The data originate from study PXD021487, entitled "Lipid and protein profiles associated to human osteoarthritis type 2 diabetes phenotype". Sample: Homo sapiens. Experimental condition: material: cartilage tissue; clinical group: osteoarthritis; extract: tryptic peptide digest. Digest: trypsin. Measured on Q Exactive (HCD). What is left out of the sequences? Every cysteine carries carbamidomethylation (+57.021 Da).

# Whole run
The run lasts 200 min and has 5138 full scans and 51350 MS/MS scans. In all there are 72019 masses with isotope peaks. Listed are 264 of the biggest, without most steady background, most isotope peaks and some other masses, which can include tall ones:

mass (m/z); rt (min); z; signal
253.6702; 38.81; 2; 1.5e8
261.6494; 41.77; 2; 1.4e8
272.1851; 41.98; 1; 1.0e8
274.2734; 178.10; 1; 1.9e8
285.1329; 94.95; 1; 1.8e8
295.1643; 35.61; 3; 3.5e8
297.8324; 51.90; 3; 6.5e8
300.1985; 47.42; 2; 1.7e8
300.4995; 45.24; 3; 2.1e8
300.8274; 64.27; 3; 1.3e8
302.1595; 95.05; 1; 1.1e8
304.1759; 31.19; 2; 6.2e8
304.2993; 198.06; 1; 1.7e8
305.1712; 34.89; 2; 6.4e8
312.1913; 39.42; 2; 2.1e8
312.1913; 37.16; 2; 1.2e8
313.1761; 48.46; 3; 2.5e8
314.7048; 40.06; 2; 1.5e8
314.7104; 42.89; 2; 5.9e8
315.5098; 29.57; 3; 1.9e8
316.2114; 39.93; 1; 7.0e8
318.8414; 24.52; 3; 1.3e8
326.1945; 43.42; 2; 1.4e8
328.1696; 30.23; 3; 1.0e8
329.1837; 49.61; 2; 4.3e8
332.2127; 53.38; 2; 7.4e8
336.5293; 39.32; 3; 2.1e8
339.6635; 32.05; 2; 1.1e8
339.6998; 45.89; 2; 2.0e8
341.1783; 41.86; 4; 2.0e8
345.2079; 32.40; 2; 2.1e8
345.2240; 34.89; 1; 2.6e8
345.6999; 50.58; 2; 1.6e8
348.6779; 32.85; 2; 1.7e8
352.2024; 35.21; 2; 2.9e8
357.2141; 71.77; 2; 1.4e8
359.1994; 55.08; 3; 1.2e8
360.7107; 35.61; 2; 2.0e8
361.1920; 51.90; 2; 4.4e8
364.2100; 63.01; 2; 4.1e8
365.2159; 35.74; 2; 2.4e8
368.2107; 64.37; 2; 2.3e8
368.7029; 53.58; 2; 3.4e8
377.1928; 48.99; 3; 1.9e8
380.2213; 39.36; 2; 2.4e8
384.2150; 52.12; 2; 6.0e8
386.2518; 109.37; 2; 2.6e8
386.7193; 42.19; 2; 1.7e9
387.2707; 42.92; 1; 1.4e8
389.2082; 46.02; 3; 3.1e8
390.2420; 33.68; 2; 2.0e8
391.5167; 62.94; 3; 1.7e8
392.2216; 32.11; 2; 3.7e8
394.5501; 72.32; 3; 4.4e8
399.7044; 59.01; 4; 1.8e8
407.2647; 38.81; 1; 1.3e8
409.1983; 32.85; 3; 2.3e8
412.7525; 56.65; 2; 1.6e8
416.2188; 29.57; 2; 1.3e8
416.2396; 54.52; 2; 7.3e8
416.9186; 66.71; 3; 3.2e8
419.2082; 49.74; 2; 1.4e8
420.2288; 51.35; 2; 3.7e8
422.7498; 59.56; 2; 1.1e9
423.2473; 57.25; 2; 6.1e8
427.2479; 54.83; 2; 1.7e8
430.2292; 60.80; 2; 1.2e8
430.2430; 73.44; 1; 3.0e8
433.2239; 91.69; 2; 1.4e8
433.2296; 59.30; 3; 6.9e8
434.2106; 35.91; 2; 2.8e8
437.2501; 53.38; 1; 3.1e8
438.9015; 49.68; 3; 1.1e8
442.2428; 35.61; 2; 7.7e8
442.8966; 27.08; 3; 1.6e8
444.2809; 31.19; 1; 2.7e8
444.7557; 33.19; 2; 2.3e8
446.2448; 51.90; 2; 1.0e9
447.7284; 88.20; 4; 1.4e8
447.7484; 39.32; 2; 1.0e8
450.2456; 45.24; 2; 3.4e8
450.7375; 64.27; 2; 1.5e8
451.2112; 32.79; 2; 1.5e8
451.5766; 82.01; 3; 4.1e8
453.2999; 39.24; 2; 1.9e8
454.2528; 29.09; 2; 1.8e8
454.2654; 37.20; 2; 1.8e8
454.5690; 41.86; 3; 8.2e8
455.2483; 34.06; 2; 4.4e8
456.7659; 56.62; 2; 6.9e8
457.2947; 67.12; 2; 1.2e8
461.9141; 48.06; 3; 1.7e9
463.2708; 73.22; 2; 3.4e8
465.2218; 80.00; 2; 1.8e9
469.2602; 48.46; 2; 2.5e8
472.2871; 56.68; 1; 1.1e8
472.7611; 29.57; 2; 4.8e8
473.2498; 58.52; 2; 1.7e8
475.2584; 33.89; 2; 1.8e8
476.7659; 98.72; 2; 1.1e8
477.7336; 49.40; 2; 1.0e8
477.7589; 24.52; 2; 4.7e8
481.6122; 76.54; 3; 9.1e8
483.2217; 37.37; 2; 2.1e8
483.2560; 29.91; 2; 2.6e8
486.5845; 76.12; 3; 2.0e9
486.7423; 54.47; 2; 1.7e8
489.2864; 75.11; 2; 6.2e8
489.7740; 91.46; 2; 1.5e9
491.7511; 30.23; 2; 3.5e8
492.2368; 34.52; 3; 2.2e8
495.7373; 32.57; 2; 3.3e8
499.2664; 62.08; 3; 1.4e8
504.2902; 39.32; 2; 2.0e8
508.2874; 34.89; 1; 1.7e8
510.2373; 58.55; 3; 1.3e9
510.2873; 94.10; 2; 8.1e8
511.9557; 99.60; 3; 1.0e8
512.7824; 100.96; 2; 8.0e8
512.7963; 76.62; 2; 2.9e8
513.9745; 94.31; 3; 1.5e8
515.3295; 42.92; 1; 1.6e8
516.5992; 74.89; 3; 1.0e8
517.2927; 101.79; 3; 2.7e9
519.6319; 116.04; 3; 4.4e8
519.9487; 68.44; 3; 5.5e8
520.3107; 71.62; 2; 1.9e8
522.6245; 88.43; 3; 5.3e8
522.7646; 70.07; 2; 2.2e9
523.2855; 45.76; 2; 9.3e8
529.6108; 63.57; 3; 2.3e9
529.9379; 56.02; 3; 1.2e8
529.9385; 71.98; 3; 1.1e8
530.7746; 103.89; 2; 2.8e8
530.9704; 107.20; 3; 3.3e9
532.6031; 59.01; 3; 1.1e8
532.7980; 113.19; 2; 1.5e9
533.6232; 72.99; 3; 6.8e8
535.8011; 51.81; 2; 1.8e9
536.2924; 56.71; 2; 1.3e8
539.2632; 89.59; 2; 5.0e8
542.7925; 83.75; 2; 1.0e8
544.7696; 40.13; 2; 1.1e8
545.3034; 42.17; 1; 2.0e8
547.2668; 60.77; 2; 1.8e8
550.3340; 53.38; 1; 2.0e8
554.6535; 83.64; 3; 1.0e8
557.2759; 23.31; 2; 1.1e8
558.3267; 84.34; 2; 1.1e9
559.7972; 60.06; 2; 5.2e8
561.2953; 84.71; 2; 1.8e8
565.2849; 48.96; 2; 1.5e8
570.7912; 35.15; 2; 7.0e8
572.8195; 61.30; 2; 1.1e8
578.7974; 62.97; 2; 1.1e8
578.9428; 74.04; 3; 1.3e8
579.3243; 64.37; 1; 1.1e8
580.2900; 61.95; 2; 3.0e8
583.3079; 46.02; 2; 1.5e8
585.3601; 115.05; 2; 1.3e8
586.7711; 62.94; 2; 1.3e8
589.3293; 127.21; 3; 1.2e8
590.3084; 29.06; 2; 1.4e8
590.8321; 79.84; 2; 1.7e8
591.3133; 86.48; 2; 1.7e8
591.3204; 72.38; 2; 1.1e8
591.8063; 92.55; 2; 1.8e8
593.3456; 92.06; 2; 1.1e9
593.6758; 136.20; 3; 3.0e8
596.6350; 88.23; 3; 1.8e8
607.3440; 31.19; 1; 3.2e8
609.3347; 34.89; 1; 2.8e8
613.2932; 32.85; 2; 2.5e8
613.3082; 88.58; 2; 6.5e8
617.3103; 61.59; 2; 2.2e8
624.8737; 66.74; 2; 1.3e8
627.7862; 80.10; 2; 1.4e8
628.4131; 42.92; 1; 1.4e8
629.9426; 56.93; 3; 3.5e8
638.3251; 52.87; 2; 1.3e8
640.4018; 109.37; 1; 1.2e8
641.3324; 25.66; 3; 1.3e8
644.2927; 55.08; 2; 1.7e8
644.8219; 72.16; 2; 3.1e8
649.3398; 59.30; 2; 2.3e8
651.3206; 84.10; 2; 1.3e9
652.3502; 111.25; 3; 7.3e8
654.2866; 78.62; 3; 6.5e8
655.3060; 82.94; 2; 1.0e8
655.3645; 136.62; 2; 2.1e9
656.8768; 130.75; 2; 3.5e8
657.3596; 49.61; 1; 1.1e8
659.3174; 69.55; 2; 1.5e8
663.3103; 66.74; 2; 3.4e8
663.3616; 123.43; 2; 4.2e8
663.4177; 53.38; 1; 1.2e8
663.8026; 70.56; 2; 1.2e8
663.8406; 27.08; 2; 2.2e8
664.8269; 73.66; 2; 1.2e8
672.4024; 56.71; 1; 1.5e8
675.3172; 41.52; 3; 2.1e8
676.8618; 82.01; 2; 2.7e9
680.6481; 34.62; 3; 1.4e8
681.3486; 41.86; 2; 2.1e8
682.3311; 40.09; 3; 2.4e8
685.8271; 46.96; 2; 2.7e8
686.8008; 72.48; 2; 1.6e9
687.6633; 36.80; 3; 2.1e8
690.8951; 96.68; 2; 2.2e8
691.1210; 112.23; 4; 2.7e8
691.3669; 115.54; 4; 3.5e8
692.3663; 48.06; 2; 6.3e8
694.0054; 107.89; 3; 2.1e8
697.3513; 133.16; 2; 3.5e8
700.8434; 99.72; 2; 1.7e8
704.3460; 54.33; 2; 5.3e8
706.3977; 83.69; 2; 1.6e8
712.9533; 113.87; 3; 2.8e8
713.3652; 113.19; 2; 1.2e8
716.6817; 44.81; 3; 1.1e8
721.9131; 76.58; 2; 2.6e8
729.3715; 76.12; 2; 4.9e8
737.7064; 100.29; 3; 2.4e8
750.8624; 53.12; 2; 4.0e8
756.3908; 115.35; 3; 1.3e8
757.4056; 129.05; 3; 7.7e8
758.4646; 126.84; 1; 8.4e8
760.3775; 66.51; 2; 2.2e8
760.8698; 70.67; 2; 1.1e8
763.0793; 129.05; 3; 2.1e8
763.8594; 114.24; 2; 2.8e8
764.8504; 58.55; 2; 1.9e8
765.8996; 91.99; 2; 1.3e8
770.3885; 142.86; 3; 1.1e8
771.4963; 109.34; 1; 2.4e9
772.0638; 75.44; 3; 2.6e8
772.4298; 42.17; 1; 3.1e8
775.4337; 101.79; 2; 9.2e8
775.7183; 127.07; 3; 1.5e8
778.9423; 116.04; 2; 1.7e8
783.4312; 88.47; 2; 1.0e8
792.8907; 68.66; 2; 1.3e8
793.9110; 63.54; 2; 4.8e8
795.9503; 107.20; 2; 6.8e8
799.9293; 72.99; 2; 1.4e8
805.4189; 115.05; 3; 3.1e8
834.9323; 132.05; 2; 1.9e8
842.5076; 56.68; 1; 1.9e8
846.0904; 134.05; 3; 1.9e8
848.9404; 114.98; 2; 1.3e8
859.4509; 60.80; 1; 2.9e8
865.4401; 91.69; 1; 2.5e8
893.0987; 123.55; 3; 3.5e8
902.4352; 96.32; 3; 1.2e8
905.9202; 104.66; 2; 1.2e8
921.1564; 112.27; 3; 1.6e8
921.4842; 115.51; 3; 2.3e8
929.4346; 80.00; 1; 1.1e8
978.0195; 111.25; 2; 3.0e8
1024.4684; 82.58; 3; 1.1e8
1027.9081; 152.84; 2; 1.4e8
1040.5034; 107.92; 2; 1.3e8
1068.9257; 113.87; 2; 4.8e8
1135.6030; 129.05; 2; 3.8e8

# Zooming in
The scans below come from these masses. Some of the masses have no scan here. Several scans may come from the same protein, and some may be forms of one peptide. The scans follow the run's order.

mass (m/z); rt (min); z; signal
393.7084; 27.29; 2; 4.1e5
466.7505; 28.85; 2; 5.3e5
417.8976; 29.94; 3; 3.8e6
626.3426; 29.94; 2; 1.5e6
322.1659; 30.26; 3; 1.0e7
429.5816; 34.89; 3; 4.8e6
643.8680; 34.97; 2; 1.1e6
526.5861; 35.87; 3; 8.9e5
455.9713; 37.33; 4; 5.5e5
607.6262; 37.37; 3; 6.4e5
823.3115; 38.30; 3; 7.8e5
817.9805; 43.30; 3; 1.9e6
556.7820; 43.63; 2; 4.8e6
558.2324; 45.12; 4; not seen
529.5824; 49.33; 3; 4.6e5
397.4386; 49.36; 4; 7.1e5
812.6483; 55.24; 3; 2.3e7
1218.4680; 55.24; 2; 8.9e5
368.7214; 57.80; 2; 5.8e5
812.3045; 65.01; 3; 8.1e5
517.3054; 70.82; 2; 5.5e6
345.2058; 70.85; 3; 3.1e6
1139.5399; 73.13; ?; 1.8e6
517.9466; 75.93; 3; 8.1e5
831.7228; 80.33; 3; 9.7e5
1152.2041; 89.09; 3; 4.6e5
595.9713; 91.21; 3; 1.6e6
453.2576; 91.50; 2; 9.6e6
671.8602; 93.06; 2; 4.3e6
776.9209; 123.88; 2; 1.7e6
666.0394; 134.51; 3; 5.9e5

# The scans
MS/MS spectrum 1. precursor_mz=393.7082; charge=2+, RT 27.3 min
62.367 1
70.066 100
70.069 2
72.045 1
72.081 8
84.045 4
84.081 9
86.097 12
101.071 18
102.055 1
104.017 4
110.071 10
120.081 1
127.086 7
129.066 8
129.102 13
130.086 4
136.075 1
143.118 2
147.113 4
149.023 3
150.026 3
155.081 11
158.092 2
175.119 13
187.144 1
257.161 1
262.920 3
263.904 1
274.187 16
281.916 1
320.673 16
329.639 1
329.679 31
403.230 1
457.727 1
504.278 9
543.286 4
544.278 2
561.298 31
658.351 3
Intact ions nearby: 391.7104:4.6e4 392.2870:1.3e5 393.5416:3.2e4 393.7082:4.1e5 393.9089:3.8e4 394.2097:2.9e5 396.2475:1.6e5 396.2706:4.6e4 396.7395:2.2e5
Possible peptides:
1. GAPGTEVR (prob. 99%)
Ions assigned:
imm. P	70.066
imm. V	72.081
imm. E-18	84.045
a2	101.071
imm. E	102.055
internal-PG-28	127.086
b2	129.066
internal-PG	155.081
y1-17	158.092
y1	175.119
y2-17	257.161
y2	274.187
y6-18^2	320.673
y6^2	329.679
y3	403.230
y4	504.278
y5-18	543.286
y5	561.298
y6	658.351

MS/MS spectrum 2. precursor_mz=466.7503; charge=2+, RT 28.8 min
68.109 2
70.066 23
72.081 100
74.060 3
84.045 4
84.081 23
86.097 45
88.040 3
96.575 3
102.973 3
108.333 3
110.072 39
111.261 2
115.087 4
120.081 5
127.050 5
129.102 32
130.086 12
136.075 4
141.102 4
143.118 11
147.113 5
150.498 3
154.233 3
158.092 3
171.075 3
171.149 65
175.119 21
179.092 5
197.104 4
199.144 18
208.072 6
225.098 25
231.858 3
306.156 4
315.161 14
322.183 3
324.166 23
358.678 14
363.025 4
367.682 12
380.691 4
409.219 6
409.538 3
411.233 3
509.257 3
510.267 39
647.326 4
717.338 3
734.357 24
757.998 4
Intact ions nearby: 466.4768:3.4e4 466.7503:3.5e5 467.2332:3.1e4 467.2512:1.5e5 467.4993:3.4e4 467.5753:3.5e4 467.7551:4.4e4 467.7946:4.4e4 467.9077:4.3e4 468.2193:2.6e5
Possible peptides:
1. VVSHTSFR (prob. 99%)
Ions assigned:
imm. V	72.081
imm. T	74.060
imm. H	110.072
imm. F	120.081
y1-17	158.092
a2	171.149
y1	175.119
internal-SH-28	197.104
b2	199.144
internal-SH	225.098
y5-18^2	315.161
y2	322.183
y5^2	324.166
y6-18^2	358.678
y6^2	367.682
y3	409.219
y4	510.267
y5	647.326
y6	734.357

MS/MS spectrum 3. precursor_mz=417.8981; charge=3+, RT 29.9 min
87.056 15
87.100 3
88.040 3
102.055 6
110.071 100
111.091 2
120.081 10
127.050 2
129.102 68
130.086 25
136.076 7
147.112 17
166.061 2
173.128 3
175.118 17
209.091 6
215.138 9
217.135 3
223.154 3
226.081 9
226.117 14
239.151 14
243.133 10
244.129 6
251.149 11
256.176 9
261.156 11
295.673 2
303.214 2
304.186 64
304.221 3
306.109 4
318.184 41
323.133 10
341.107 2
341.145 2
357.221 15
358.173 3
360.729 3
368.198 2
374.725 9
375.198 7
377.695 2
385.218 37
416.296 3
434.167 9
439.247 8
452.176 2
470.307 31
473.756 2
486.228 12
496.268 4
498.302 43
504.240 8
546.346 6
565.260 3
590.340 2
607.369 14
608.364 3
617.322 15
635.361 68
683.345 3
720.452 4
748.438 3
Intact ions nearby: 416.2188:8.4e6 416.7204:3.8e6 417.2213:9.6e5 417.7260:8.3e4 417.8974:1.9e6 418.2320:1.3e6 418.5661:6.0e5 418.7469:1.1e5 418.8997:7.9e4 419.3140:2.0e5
Possible peptides:
1. VREIHLENNK (prob. 99%)
Ions assigned:
imm. N	87.056
imm. E	102.055
imm. H	110.071
b2-17^2	120.081
y1-18	129.102
y1-17	130.086
y1	147.112
internal-EI-28	215.138
internal-IH-28	223.154
b2-17	239.151
internal-EI	243.133
y2-17	244.129
internal-IH	251.149
b2	256.176
y2	261.156
b5^2	318.184
a3	357.221
y3-17	358.173
b6^2	374.725
y3	375.198
y6^2	377.695
b3	385.218
b7^2	439.247
a4	470.307
y4-18	486.228
b8^2	496.268
b4	498.302
y4	504.240
a5	607.369
y5	617.322
b5	635.361
a6	720.452
b6	748.438

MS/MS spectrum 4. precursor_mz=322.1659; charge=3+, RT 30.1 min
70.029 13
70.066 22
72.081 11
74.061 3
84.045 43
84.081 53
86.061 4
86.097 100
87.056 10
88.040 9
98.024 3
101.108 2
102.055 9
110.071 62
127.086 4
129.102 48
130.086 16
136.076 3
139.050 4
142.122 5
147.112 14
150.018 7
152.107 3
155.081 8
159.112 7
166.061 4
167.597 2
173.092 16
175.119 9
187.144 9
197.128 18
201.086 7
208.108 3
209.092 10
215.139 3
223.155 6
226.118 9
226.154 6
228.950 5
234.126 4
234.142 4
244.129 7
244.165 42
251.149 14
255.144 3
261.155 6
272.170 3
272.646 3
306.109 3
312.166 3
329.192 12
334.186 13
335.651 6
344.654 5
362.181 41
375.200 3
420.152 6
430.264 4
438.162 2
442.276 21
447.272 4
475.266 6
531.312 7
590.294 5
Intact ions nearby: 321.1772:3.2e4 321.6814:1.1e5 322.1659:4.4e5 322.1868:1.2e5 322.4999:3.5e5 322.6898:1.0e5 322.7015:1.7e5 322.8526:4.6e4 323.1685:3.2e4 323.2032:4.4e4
Possible peptides:
1. TLM[+15.9949]EVMPK (prob. 75%)
2. TLMEVM[+15.9949]PK (prob. 15%)
Ions assigned (best match):
imm. P	70.066
imm. V	72.081
y1^2	74.061
imm. E-18	84.045
imm. K-17	84.081
imm. L/I	86.097
imm. K	101.108
imm. E	102.055
y1-18	129.102
y1-17	130.086
y1	147.112
a2	187.144
b2-18	197.128
b2	215.139
y2-18	226.154
y2	244.165
b3	362.181
y3	375.200
b5	590.294

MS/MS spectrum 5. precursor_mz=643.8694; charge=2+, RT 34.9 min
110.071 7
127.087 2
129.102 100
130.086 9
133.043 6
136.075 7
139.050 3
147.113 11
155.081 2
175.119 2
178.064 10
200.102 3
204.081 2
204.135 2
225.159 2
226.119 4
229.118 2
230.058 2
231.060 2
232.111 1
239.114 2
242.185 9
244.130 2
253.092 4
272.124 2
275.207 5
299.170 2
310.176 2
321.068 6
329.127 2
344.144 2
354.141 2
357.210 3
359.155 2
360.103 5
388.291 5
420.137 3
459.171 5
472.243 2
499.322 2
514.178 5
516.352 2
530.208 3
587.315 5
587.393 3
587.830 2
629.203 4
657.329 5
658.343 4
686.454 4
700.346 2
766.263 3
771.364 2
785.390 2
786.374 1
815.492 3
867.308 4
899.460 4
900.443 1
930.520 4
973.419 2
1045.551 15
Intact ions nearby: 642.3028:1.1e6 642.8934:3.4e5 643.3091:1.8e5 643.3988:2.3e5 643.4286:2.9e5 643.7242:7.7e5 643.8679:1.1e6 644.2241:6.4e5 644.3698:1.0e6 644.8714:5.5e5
Possible peptides:
1. LKDDEVAQLKK (prob. 99%)
Ions assigned:
y1-18	129.102
y1-17	130.086
y1	147.113
b2-17	225.159
b2	242.185
y2	275.207
internal-VAQ	299.170
internal-DEV	344.144
b3	357.210
internal-KDD	359.155
internal-DDE	360.103
y3	388.291
internal-DDEV	459.171
b4	472.243
y4-17	499.322
y4	516.352
y5	587.393
y6	686.454
b6	700.346
y7	815.492
b8	899.460
y8	930.520
y9	1045.551

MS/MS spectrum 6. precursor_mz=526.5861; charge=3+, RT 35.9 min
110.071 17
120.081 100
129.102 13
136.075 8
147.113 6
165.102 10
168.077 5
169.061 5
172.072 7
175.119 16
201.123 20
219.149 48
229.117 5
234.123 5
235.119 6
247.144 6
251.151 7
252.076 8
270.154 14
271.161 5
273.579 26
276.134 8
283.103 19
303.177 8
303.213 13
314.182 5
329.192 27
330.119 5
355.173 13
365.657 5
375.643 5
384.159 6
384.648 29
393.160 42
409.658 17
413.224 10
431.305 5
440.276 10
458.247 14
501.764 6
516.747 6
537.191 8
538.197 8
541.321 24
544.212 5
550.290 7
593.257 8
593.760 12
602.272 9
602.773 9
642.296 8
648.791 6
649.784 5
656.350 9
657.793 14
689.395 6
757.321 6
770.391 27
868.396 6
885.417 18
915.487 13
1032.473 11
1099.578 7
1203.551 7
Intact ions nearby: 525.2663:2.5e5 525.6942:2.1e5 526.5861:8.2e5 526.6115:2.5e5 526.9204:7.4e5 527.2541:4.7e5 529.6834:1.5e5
Possible peptides:
1. VFQGNFDNDTHRK (prob. 99%)
Ions assigned:
imm. H	110.071
imm. F	120.081
y1-18	129.102
y1	147.113
internal-GN	172.072
a2	219.149
b2	247.144
y4^2	271.161
internal-FQ	276.134
y2	303.213
y3	440.276
y8^2	516.747
y4	541.321
y10-17^2	593.760
y5	656.350
y11-17^2	657.793
y6	770.391
y7-17	868.396
y7	885.417
y10	1203.551

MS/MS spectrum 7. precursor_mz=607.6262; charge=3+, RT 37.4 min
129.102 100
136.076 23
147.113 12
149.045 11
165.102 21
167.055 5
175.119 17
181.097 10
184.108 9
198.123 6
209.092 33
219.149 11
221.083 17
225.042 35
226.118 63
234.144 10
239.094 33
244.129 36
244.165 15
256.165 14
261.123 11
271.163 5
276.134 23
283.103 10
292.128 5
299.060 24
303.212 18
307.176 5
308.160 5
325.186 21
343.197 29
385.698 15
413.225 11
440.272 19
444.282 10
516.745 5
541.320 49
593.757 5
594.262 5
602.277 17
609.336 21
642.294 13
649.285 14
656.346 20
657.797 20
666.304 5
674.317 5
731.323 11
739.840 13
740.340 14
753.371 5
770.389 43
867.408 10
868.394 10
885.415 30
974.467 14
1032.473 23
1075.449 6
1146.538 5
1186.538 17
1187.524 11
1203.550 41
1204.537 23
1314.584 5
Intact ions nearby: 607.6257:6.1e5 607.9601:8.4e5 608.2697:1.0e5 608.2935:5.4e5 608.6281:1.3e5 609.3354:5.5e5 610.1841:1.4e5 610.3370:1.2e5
Compared with scan 6, the neutral mass is about 243.12 Da heavier. Recurring here: that scan's y3, y4, y4^2, y5, y6, y7, y8^2 and y10.
Possible peptides:
1. DKVFQGNFDNDTHRK (prob. 99%)
Ions assigned:
y1-18	129.102
y1	147.113
b2-18	226.118
b2	244.129
y4^2	271.163
internal-FQ	276.134
y2	303.212
b3-18	325.186
b3	343.197
y6^2	385.698
y3	440.272
y8^2	516.745
y4	541.320
y10^2	602.277
y5	656.346
y11-17^2	657.797
y11^2	666.304
y12-17^2	731.323
y12^2	739.840
y12^2 13C	740.340
y6	770.389
y7-18	867.408
y7-17	868.394
y7	885.415
y10	1203.550
y11-17	1314.584

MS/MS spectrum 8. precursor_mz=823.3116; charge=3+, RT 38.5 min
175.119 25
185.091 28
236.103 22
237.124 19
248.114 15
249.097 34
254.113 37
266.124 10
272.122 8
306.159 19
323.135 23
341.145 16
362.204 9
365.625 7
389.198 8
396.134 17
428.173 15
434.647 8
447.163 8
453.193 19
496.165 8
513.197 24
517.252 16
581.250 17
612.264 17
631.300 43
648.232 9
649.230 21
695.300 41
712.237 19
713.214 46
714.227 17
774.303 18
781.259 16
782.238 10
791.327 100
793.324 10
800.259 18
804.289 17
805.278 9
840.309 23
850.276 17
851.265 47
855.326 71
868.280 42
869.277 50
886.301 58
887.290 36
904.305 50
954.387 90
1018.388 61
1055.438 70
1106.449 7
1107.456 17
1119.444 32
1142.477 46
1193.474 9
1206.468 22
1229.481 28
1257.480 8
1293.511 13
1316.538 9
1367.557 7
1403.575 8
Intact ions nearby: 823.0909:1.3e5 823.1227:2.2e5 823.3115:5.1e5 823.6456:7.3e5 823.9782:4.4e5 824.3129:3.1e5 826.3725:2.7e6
Possible peptides:
1. QHM[+15.9949]DSDSSPSSSSTYCNQM[+15.9949]MR (prob. 85%)
2. QHM[+15.9949]DSDSSPSSSSTYCNQMM[+15.9949]R (prob. 15%)
Ions assigned (best match):
y1	175.119
internal-SP	185.091
b2-18	248.114
b2-17	249.097
internal-SSP-18	254.113
b2	266.124
internal-SSP	272.122
y2	306.159
b6^2	365.625
y3-64	389.198
b3-17	396.134
y3	453.193
y4-64	517.252
y4	581.250
y5-64	631.300
y5	695.300
b6-18	712.237
b6-17	713.214
y13-17^2	774.303
y6-64	791.327
b7-17	800.259
b8-64	840.309
y6	855.326
b8-18	886.301
b8-17	887.290
b8	904.305
y7-64	954.387
y7	1018.388
y8-64	1055.438
y8	1119.444
y9	1206.468
y10	1293.511
y11-64	1316.538

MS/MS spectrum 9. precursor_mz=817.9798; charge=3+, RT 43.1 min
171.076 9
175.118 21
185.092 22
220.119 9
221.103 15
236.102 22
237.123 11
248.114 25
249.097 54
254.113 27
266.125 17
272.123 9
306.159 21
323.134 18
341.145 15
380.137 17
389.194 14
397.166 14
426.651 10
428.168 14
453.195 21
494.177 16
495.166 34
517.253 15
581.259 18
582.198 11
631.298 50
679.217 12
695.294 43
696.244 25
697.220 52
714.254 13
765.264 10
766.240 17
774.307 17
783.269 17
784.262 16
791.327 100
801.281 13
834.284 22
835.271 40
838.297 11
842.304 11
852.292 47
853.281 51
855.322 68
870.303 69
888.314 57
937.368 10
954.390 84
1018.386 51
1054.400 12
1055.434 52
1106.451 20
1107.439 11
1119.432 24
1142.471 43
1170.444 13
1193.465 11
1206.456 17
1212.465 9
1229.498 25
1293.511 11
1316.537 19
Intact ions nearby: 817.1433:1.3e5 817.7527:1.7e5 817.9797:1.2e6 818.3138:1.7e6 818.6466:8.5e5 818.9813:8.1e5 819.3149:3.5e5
Relative to scan 8, this peptide measures about 16.00 Da lighter. Shared peaks include scan 8's y3, y4, y5, y6, y7, y8, y9 and y10. Moved by the same mass: that scan's b8 to 888.314.
Possible peptides:
1. QHMDSDSSPSSSSTYCNQM[+15.9949]MR (prob. 80%)
2. QHMDSDSSPSSSSTYCNQMM[+15.9949]R (prob. 15%)
Ions assigned (best match):
y1	175.118
internal-SP	185.092
b2-18	248.114
b2-17	249.097
internal-SSP-18	254.113
b2	266.125
internal-SSP	272.123
y2	306.159
b3-17	380.137
y3-64	389.194
b3	397.166
y6^2	428.168
y3	453.195
b4-18	494.177
b4-17	495.166
y4-64	517.253
y4	581.259
b5-17	582.198
y5-64	631.298
y5	695.294
b6-18	696.244
b6-17	697.220
b6	714.254
y13-17^2	774.307
b7-18	783.269
b7-17	784.262
y6-64	791.327
b7	801.281
y6-17	838.297
y6	855.322
b8-18	870.303
b8	888.314
y7-64	954.390
y7	1018.386
b10-18	1054.400
y8-64	1055.434
y8	1119.432
y9-64	1142.471
y9	1206.456
y10-64	1229.498
y10	1293.511
y11-64	1316.537

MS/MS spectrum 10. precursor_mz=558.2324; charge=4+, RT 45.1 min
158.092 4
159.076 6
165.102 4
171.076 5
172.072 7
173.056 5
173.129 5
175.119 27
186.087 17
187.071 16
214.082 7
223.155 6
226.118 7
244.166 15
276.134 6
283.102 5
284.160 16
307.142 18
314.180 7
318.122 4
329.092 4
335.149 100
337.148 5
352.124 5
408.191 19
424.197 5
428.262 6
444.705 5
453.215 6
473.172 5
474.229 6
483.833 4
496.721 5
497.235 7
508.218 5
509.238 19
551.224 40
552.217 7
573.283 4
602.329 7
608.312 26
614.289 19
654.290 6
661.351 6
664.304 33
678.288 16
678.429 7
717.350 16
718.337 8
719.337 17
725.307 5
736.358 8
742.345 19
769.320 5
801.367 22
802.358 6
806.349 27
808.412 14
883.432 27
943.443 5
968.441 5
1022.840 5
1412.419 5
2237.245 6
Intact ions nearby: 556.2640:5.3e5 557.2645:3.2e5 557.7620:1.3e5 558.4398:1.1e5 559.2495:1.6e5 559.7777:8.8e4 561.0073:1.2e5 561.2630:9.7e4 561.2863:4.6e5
Possible peptides:
1. N[+0.9840]GQGNCYKSNSSMHITDCR (prob. 65%)
2. NGQGN[+0.9840]CYKSNSSMHITDCR (prob. 15%)
Ions assigned (best match):
y1-17	158.092
b2	173.056
y1	175.119
b3-18	283.102
y2-17	318.122
y2	335.149
y4	551.224
y5	664.304
y6	801.367

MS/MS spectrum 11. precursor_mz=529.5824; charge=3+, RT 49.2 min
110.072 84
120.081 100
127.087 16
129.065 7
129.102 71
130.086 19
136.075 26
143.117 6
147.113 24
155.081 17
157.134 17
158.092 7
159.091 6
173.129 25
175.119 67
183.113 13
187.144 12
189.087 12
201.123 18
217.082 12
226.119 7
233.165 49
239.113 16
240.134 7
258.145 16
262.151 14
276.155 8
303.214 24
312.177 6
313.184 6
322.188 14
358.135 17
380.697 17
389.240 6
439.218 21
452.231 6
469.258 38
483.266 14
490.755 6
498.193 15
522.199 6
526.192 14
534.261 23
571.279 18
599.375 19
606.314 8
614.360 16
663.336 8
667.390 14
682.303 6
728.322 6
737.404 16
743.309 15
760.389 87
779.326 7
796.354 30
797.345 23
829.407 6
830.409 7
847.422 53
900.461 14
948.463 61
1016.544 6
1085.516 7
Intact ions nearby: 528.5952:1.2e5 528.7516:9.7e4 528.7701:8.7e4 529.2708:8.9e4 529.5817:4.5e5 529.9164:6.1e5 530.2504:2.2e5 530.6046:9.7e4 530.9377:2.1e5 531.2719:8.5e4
Possible peptides:
1. LSDGEHTSPGHFFR (prob. 99%)
Ions assigned:
imm. H	110.072
imm. F	120.081
internal-PG-28	127.087
internal-PG	155.081
y1-17	158.092
a2	173.129
y1	175.119
b2-18	183.113
internal-TS	189.087
b2	201.123
internal-HT	239.113
y2	322.188
y6^2	380.697
y3-17	452.231
y3	469.258
y9-18^2	534.261
y4	606.314
y5	663.336
y13-18^2	728.322
y6	760.389
y7-18	829.407
y7	847.422
y8	948.463

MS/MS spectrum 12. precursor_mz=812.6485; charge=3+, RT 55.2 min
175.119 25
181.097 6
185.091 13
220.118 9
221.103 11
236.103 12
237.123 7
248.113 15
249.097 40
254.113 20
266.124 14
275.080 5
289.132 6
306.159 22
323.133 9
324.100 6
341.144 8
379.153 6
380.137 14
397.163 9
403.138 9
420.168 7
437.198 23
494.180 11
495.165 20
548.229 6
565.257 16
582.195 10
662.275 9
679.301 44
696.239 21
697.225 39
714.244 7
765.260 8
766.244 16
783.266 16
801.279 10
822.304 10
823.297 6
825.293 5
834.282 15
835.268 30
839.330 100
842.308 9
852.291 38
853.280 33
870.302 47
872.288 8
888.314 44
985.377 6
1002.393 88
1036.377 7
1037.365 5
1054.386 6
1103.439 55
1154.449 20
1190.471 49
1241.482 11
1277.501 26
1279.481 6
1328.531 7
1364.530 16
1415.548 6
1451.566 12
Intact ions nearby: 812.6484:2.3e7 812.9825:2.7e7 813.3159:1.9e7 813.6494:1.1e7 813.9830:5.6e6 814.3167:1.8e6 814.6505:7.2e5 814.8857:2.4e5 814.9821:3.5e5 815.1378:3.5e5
Compared with scan 8, this peptide measures about 31.99 Da lighter. Recurring here: scan 8's b2, y1 and y2.
Possible peptides:
1. QHMDSDSSPSSSSTYCNQMMR (prob. 99%)
Ions assigned:
y1	175.119
internal-SP	185.091
b2-18	248.113
b2-17	249.097
b2	266.124
internal-CN	275.080
y2-17	289.132
y2	306.159
internal-YC	324.100
b3-18	379.153
b3-17	380.137
b3	397.163
internal-CNQ	403.138
y6^2	420.168
y3	437.198
b4-18	494.180
b4-17	495.165
y4-17	548.229
y4	565.257
b5-17	582.195
y5-17	662.275
y5	679.301
b6-18	696.239
b6-17	697.225
b6	714.244
b7-18	783.266
b7	801.279
y6-17	822.304
y6	839.330
b8-18	870.302
b8	888.314
y7	1002.393
b10-18	1054.386
y8	1103.439
y9	1190.471
y10	1277.501
y11	1364.530
y12	1451.566

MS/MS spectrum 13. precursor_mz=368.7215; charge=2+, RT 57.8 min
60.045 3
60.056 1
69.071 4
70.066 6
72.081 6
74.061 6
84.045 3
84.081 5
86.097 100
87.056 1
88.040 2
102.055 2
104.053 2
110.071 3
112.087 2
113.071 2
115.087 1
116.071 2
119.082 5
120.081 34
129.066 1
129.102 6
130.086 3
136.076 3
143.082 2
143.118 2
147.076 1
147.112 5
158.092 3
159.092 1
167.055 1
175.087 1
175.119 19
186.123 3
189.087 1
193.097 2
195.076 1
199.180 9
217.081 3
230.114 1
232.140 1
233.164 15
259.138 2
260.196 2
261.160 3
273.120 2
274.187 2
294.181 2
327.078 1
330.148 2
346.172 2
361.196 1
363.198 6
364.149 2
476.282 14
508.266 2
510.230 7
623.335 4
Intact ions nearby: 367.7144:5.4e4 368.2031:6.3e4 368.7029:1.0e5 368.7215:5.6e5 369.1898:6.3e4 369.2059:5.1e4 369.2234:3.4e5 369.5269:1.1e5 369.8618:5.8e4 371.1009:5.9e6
Possible peptides: no peptide assigned

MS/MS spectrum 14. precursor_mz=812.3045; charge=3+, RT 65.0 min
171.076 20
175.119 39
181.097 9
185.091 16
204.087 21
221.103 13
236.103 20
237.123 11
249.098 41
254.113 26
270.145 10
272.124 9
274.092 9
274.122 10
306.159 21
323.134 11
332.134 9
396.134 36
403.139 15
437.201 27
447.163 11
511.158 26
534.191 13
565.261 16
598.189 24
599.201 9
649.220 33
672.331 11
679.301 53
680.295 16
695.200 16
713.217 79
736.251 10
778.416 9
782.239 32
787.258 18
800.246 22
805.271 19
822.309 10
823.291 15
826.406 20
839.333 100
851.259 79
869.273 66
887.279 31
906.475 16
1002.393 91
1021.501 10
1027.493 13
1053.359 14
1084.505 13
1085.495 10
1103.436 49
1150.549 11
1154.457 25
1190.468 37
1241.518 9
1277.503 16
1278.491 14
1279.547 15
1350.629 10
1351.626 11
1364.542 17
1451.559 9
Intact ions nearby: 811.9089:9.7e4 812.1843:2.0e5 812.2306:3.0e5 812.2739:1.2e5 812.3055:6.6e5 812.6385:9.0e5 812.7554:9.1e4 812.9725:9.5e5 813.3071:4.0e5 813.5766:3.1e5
Compared with scan 12, this peptide measures about 1.03 Da lighter. Shared peaks include scan 12's y5, y6, y7, y8, y9, y10, y11 and y12. Shifted by that mass: scan 12's b3 to 396.134, b6 to 713.217, b7 to 800.246, b8 to 887.279.
Possible peptides:
1. [-17.0265]-QHM[+15.9949]DSDSSPSSSSTYCNQMMR (prob. 99%)
Ions assigned:
y1	175.119
internal-SP	185.091
a2	221.103
b2	249.098
internal-SSP-18	254.113
internal-SSP	272.124
y2	306.159
b3-64	332.134
b3	396.134
internal-CNQ	403.139
y3	437.201
b4-64	447.163
b4	511.158
b5-64	534.191
y4	565.261
b5	598.189
b6-64	649.220
y5	679.301
b6-18	695.200
b6	713.217
b7-64	736.251
b7-18	782.239
b7	800.246
y6-17	822.309
y6	839.333
b8-18	869.273
b8	887.279
y7	1002.393
b10-18	1053.359
y8	1103.436
y9	1190.468
y10	1277.503
y11	1364.542
y12	1451.559

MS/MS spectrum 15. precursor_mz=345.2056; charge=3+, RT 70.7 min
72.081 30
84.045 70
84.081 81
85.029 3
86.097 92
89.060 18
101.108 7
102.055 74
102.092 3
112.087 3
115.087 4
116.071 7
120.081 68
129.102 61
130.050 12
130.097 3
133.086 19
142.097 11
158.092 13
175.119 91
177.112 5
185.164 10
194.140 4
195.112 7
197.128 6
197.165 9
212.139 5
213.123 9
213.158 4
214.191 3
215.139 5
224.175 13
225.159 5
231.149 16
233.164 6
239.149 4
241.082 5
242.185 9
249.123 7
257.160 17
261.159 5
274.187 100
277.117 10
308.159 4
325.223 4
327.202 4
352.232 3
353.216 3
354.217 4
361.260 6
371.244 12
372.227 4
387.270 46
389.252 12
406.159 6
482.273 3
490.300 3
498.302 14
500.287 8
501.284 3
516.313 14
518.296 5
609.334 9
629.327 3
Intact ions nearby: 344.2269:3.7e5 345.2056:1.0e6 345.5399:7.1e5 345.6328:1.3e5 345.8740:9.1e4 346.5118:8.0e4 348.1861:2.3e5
Possible peptides:
1. KLFEELVR (prob. 99%)
Ions assigned:
imm. V	72.081
imm. E-18	84.045
imm. K-17	84.081
imm. L/I	86.097
a1	101.108
imm. E	102.055
imm. R-17	112.087
imm. F	120.081
y1-17	158.092
y1	175.119
internal-LV-28	185.164
y3^2	194.140
internal-LV	213.158
a2	214.191
b2-18	224.175
b2-17	225.159
internal-LF-28	233.164
b2	242.185
internal-FE-28	249.123
y2-17	257.160
internal-LF	261.159
y2	274.187
internal-FE	277.117
a3	361.260
b3-18	371.244
b3-17	372.227
y3	387.270
b3	389.252
internal-FEE	406.159
a4	490.300
y4-18	498.302
b4-18	500.287
y4	516.313
b4	518.296
b5-18	629.327

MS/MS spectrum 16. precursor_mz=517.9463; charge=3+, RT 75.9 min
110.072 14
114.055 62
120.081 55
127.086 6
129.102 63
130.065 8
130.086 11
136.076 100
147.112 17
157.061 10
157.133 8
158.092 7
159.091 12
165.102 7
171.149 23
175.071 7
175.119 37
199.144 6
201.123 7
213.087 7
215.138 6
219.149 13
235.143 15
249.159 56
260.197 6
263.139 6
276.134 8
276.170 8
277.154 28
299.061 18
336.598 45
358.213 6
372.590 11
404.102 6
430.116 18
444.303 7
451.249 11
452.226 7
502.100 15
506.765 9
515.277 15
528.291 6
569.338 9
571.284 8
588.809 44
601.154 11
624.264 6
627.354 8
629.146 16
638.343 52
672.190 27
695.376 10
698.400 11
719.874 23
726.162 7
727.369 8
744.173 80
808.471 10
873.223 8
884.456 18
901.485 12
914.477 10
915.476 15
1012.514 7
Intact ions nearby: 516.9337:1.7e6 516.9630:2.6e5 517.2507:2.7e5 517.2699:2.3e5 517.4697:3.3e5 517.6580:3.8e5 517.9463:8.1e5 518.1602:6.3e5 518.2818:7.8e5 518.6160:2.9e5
Possible peptides:
1. IYVFQGEAAEIRR (prob. 99%)
Ions assigned:
imm. F	120.081
imm. Y	136.076
y1-17	158.092
y1	175.119
internal-YV-28	235.143
a2	249.159
internal-YV	263.139
internal-FQ	276.134
b2	277.154
y6^2	358.213
y3	444.303
y8^2	451.249
y9-17^2	506.765
y9^2	515.277
y10^2	588.809
y5-17	627.354
y11^2	638.343
y6-17	698.400
y12^2	719.874
y8-17	884.456
y8	901.485
y9-17	1012.514

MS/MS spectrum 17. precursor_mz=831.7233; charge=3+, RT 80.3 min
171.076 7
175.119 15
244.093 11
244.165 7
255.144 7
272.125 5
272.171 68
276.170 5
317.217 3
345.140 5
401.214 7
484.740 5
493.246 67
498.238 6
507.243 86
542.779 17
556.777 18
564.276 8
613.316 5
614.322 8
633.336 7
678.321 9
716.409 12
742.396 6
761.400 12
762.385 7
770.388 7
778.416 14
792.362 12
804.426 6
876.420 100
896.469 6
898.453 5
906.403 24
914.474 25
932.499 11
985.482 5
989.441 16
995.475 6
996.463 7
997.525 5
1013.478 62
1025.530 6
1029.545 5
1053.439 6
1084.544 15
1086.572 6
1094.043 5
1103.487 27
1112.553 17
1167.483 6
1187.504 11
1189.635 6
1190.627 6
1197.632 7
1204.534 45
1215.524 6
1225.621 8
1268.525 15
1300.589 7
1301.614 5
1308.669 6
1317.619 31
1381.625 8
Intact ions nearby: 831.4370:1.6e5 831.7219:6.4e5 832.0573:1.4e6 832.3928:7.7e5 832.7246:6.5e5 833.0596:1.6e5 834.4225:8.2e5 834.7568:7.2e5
Possible peptides:
1. DQTIRFDHVITNM[+15.9949]NNNYEPR (prob. 99%)
Ions assigned:
y1	175.119
b2	244.093
y2-17	255.144
y2	272.171
b3	345.140
y3	401.214
b8-18^2	498.238
b8^2	507.243
b9^2	556.777
y4	564.276
b10^2	613.316
b5	614.322
y5	678.321
b6	761.400
y6	792.362
b7	876.420
y7	906.403
a8	985.482
y8-64	989.441
b8-18	995.475
b8	1013.478
y8	1053.439
a9	1084.544
y9-64	1103.487
b9	1112.553
y9	1167.483
a10	1197.632
y10-64	1204.534
b10	1225.621
y10	1268.525
b11-18	1308.669
y11-64	1317.619
y11	1381.625

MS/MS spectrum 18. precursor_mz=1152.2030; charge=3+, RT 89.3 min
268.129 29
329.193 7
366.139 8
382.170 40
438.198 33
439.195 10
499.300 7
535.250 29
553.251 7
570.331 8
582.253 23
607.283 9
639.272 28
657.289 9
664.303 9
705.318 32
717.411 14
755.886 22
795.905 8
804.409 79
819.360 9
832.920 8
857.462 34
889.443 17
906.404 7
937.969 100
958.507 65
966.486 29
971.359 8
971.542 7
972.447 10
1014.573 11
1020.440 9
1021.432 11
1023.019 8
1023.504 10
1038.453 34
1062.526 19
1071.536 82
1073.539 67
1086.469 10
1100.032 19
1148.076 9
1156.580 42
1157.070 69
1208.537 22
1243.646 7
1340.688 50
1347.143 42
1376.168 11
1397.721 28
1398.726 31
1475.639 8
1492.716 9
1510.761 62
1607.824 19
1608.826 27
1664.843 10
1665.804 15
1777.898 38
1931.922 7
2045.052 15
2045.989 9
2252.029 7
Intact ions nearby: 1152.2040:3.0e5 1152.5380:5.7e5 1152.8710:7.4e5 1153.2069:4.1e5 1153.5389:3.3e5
Possible peptides: none found

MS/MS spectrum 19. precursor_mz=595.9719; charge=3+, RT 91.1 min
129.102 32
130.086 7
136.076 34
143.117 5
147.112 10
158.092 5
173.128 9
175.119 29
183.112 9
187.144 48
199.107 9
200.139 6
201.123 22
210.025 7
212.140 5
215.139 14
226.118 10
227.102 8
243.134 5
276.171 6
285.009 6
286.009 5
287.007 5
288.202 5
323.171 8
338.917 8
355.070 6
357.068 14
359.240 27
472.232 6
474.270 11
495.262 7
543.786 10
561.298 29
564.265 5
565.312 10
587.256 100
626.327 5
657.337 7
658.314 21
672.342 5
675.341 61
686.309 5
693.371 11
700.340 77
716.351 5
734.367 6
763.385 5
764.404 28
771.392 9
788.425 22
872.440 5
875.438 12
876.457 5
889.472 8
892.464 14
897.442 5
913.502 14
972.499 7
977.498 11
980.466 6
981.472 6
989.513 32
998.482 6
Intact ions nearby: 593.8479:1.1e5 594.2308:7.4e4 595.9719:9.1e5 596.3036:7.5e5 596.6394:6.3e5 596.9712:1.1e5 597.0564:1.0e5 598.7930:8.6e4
Possible peptides:
1. RWEDLPPQAQNYIR (prob. 99%)
Ions assigned:
imm. Y	136.076
y1-17	158.092
y1	175.119
internal-PQ	226.118
y2	288.202
internal-PPQ	323.171
b3	472.232
y8^2	495.262
y9^2	543.786
y4	565.312
b4	587.256
a5	672.342
y5	693.371
b5	700.340
y6	764.404
y7-17	875.438
y7	892.464
y8-17	972.499
y8	989.513

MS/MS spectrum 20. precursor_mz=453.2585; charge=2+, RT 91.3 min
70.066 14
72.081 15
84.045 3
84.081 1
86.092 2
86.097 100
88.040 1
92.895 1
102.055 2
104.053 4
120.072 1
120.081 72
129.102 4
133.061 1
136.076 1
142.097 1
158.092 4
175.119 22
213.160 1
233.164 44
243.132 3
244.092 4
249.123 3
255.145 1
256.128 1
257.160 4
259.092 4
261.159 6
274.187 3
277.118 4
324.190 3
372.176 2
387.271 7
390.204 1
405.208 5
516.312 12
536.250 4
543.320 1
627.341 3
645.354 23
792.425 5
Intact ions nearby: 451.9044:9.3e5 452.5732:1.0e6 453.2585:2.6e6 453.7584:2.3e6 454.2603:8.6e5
Against scan 15, this peptide measures about 128.09 Da lighter. Shared peaks include scan 15's y1, y2, y3 and y4. Moved by the same mass: that scan's b3 to 261.159 (b2 here), b4 to 390.204 (b3 here).
Possible peptides:
1. LFEELVR (prob. 99%)
Ions assigned:
imm. V	72.081
imm. E-18	84.045
imm. L/I	86.097
imm. E	102.055
imm. F	120.081
y1-17	158.092
y1	175.119
internal-LV	213.160
a2	233.164
internal-EL	243.132
internal-FE-28	249.123
y2-17	257.160
internal-EE	259.092
b2	261.159
y2	274.187
internal-FE	277.118
internal-EEL	372.176
y3	387.271
b3	390.204
y4	516.312
y5-18	627.341
y5	645.354
y6	792.425

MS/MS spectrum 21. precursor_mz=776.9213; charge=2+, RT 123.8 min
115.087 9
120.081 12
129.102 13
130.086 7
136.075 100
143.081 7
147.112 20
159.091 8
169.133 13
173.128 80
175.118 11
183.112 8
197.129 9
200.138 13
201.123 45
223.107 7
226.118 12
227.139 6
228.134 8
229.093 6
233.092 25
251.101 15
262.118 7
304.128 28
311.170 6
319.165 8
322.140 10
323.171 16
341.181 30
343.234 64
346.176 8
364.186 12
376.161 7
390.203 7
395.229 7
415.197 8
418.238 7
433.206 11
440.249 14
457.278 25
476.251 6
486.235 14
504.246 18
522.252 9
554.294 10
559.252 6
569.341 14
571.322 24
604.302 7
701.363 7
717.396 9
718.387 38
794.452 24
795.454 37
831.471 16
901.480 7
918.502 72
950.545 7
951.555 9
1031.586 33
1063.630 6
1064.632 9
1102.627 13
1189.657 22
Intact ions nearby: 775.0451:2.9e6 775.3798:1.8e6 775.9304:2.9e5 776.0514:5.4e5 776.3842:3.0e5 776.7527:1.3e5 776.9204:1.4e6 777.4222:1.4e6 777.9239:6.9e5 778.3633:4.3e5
Possible peptides:
1. SLYSAISLFNNPVK (prob. 99%)
Ions assigned:
imm. F	120.081
y1-18	129.102
y1-17	130.086
imm. Y	136.075
y1	147.112
internal-PV-28	169.133
a2	173.128
b2-18	183.112
internal-PV	197.129
b2	201.123
internal-YS-28	223.107
internal-NN	229.093
internal-YS-18	233.092
internal-YS	251.101
internal-FN	262.118
internal-YSA-18	304.128
internal-NPV	311.170
internal-YSA	322.140
y3	343.234
b3-18	346.176
b3	364.186
internal-FNN	376.161
b4-18	433.206
y4-17	440.249
y4	457.278
b5-18	504.246
b5	522.252
y5-17	554.294
y5	571.322
y6-17	701.363
y6	718.387
y7	831.471
y8-17	901.480
y8	918.502
y9	1031.586
y10	1102.627
y11	1189.657

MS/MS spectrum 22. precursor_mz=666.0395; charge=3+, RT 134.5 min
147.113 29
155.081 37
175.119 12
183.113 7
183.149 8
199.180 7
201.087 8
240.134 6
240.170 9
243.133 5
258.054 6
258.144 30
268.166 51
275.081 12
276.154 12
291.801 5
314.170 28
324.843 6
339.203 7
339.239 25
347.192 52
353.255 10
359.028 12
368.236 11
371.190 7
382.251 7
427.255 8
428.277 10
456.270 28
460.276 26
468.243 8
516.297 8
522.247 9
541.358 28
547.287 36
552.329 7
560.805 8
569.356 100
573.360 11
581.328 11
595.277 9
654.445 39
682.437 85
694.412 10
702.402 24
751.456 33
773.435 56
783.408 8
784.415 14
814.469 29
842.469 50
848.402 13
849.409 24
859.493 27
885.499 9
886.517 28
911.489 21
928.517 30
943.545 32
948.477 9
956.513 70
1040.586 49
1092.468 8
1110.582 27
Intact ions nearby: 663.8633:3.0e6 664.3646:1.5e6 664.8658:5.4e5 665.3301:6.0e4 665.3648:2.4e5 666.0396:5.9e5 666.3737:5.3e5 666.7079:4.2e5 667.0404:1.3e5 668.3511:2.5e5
Possible peptides:
1. RWLLLCNPGLAELIAEK (prob. 99%)
Ions assigned:
y1	147.113
internal-PG	155.081
internal-AE	201.087
internal-EL	243.133
y2-18	258.144
internal-PGL	268.166
internal-CN	275.081
y2	276.154
internal-LAE	314.170
internal-PGLA	339.203
y3	347.192
internal-GLAE	371.190
internal-LAEL	427.255
a3	428.277
b3	456.270
y4	460.276
internal-PGLAE	468.243
a4	541.358
b9-17^2	547.287
b4-17	552.329
b4	569.356
y5	573.360
internal-PGLAEL	581.328
a5	654.445
b5	682.437
y6	702.402
y7	773.435
a6	814.469
b6	842.469
y8	886.517
y16-18^2	911.489
a7	928.517
y9	943.545
b7	956.513
y10	1040.586
b9	1110.582

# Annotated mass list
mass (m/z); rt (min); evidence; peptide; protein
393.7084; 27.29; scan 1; GAPGTEVR; CSPG4
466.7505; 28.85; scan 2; VVSHTSFR; CEMIP
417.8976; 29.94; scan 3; VREIHLENNK; ASPN
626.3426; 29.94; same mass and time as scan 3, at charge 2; VREIHLENNK; ASPN
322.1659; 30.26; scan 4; TLM[+15.9949]EVMPK (site uncertain); CYFIP1
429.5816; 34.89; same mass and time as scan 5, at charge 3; LKDDEVAQLKK; LDHB
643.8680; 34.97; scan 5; LKDDEVAQLKK; LDHB
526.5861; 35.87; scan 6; VFQGNFDNDTHRK; EDIL3
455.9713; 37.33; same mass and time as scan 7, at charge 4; DKVFQGNFDNDTHRK; EDIL3
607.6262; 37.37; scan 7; DKVFQGNFDNDTHRK; EDIL3
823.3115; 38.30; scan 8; QHM[+15.9949]DSDSSPSSSSTYCNQM[+15.9949]MR (site uncertain); RNASE1
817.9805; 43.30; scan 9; QHMDSDSSPSSSSTYCNQM[+15.9949]MR (site uncertain); RNASE1
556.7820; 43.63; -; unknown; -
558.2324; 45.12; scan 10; N[+0.9840]GQGNCYKSNSSMHITDCR (uncertain); RNASE1, if the peptide is right
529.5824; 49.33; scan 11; LSDGEHTSPGHFFR; CSPG4
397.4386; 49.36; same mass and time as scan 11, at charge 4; LSDGEHTSPGHFFR; CSPG4
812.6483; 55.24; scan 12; QHMDSDSSPSSSSTYCNQMMR; RNASE1
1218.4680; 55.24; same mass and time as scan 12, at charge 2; QHMDSDSSPSSSSTYCNQMMR; RNASE1
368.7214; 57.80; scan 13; unknown; -
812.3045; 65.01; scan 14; [-17.0265]-QHM[+15.9949]DSDSSPSSSSTYCNQMMR; RNASE1
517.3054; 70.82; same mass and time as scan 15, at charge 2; KLFEELVR; a variant or close relative of PKM
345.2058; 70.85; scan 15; KLFEELVR; a variant or close relative of PKM
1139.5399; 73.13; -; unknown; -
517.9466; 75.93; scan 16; IYVFQGEAAEIRR; CSPG4
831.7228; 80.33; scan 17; DQTIRFDHVITNM[+15.9949]NNNYEPR; C1QB
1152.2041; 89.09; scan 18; unknown; -
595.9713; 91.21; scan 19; RWEDLPPQAQNYIR; ADSS1
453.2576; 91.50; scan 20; LFEELVR; a variant or close relative of PKM
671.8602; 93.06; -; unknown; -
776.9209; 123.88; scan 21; SLYSAISLFNNPVK; ASPN
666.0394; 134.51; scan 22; RWLLLCNPGLAELIAEK; PYGL

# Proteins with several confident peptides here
- Scans 1, 11 and 16: 3 peptides of Chondroitin sulfate proteoglycan 4 (CSPG4, Q6UVK1). These scans cover residues 1247-1259, 1525-1532 and 1560-1573 of its 2322 residues.
- Scans 3 and 21: 2 peptides of Asporin (ASPN, Q9BXN1). These scans cover residues 291-300 and 342-355 of its 380 residues.
- Scans 6 and 7: 2 peptides of EGF-like repeat and discoidin I-like domain-containing protein 3 (EDIL3, O43854). These scans cover residues 430-444 of its 480 residues.
- Scans 15 and 20: 2 peptides of Pyruvate kinase PKM (PKM, P14618) or of its close relatives.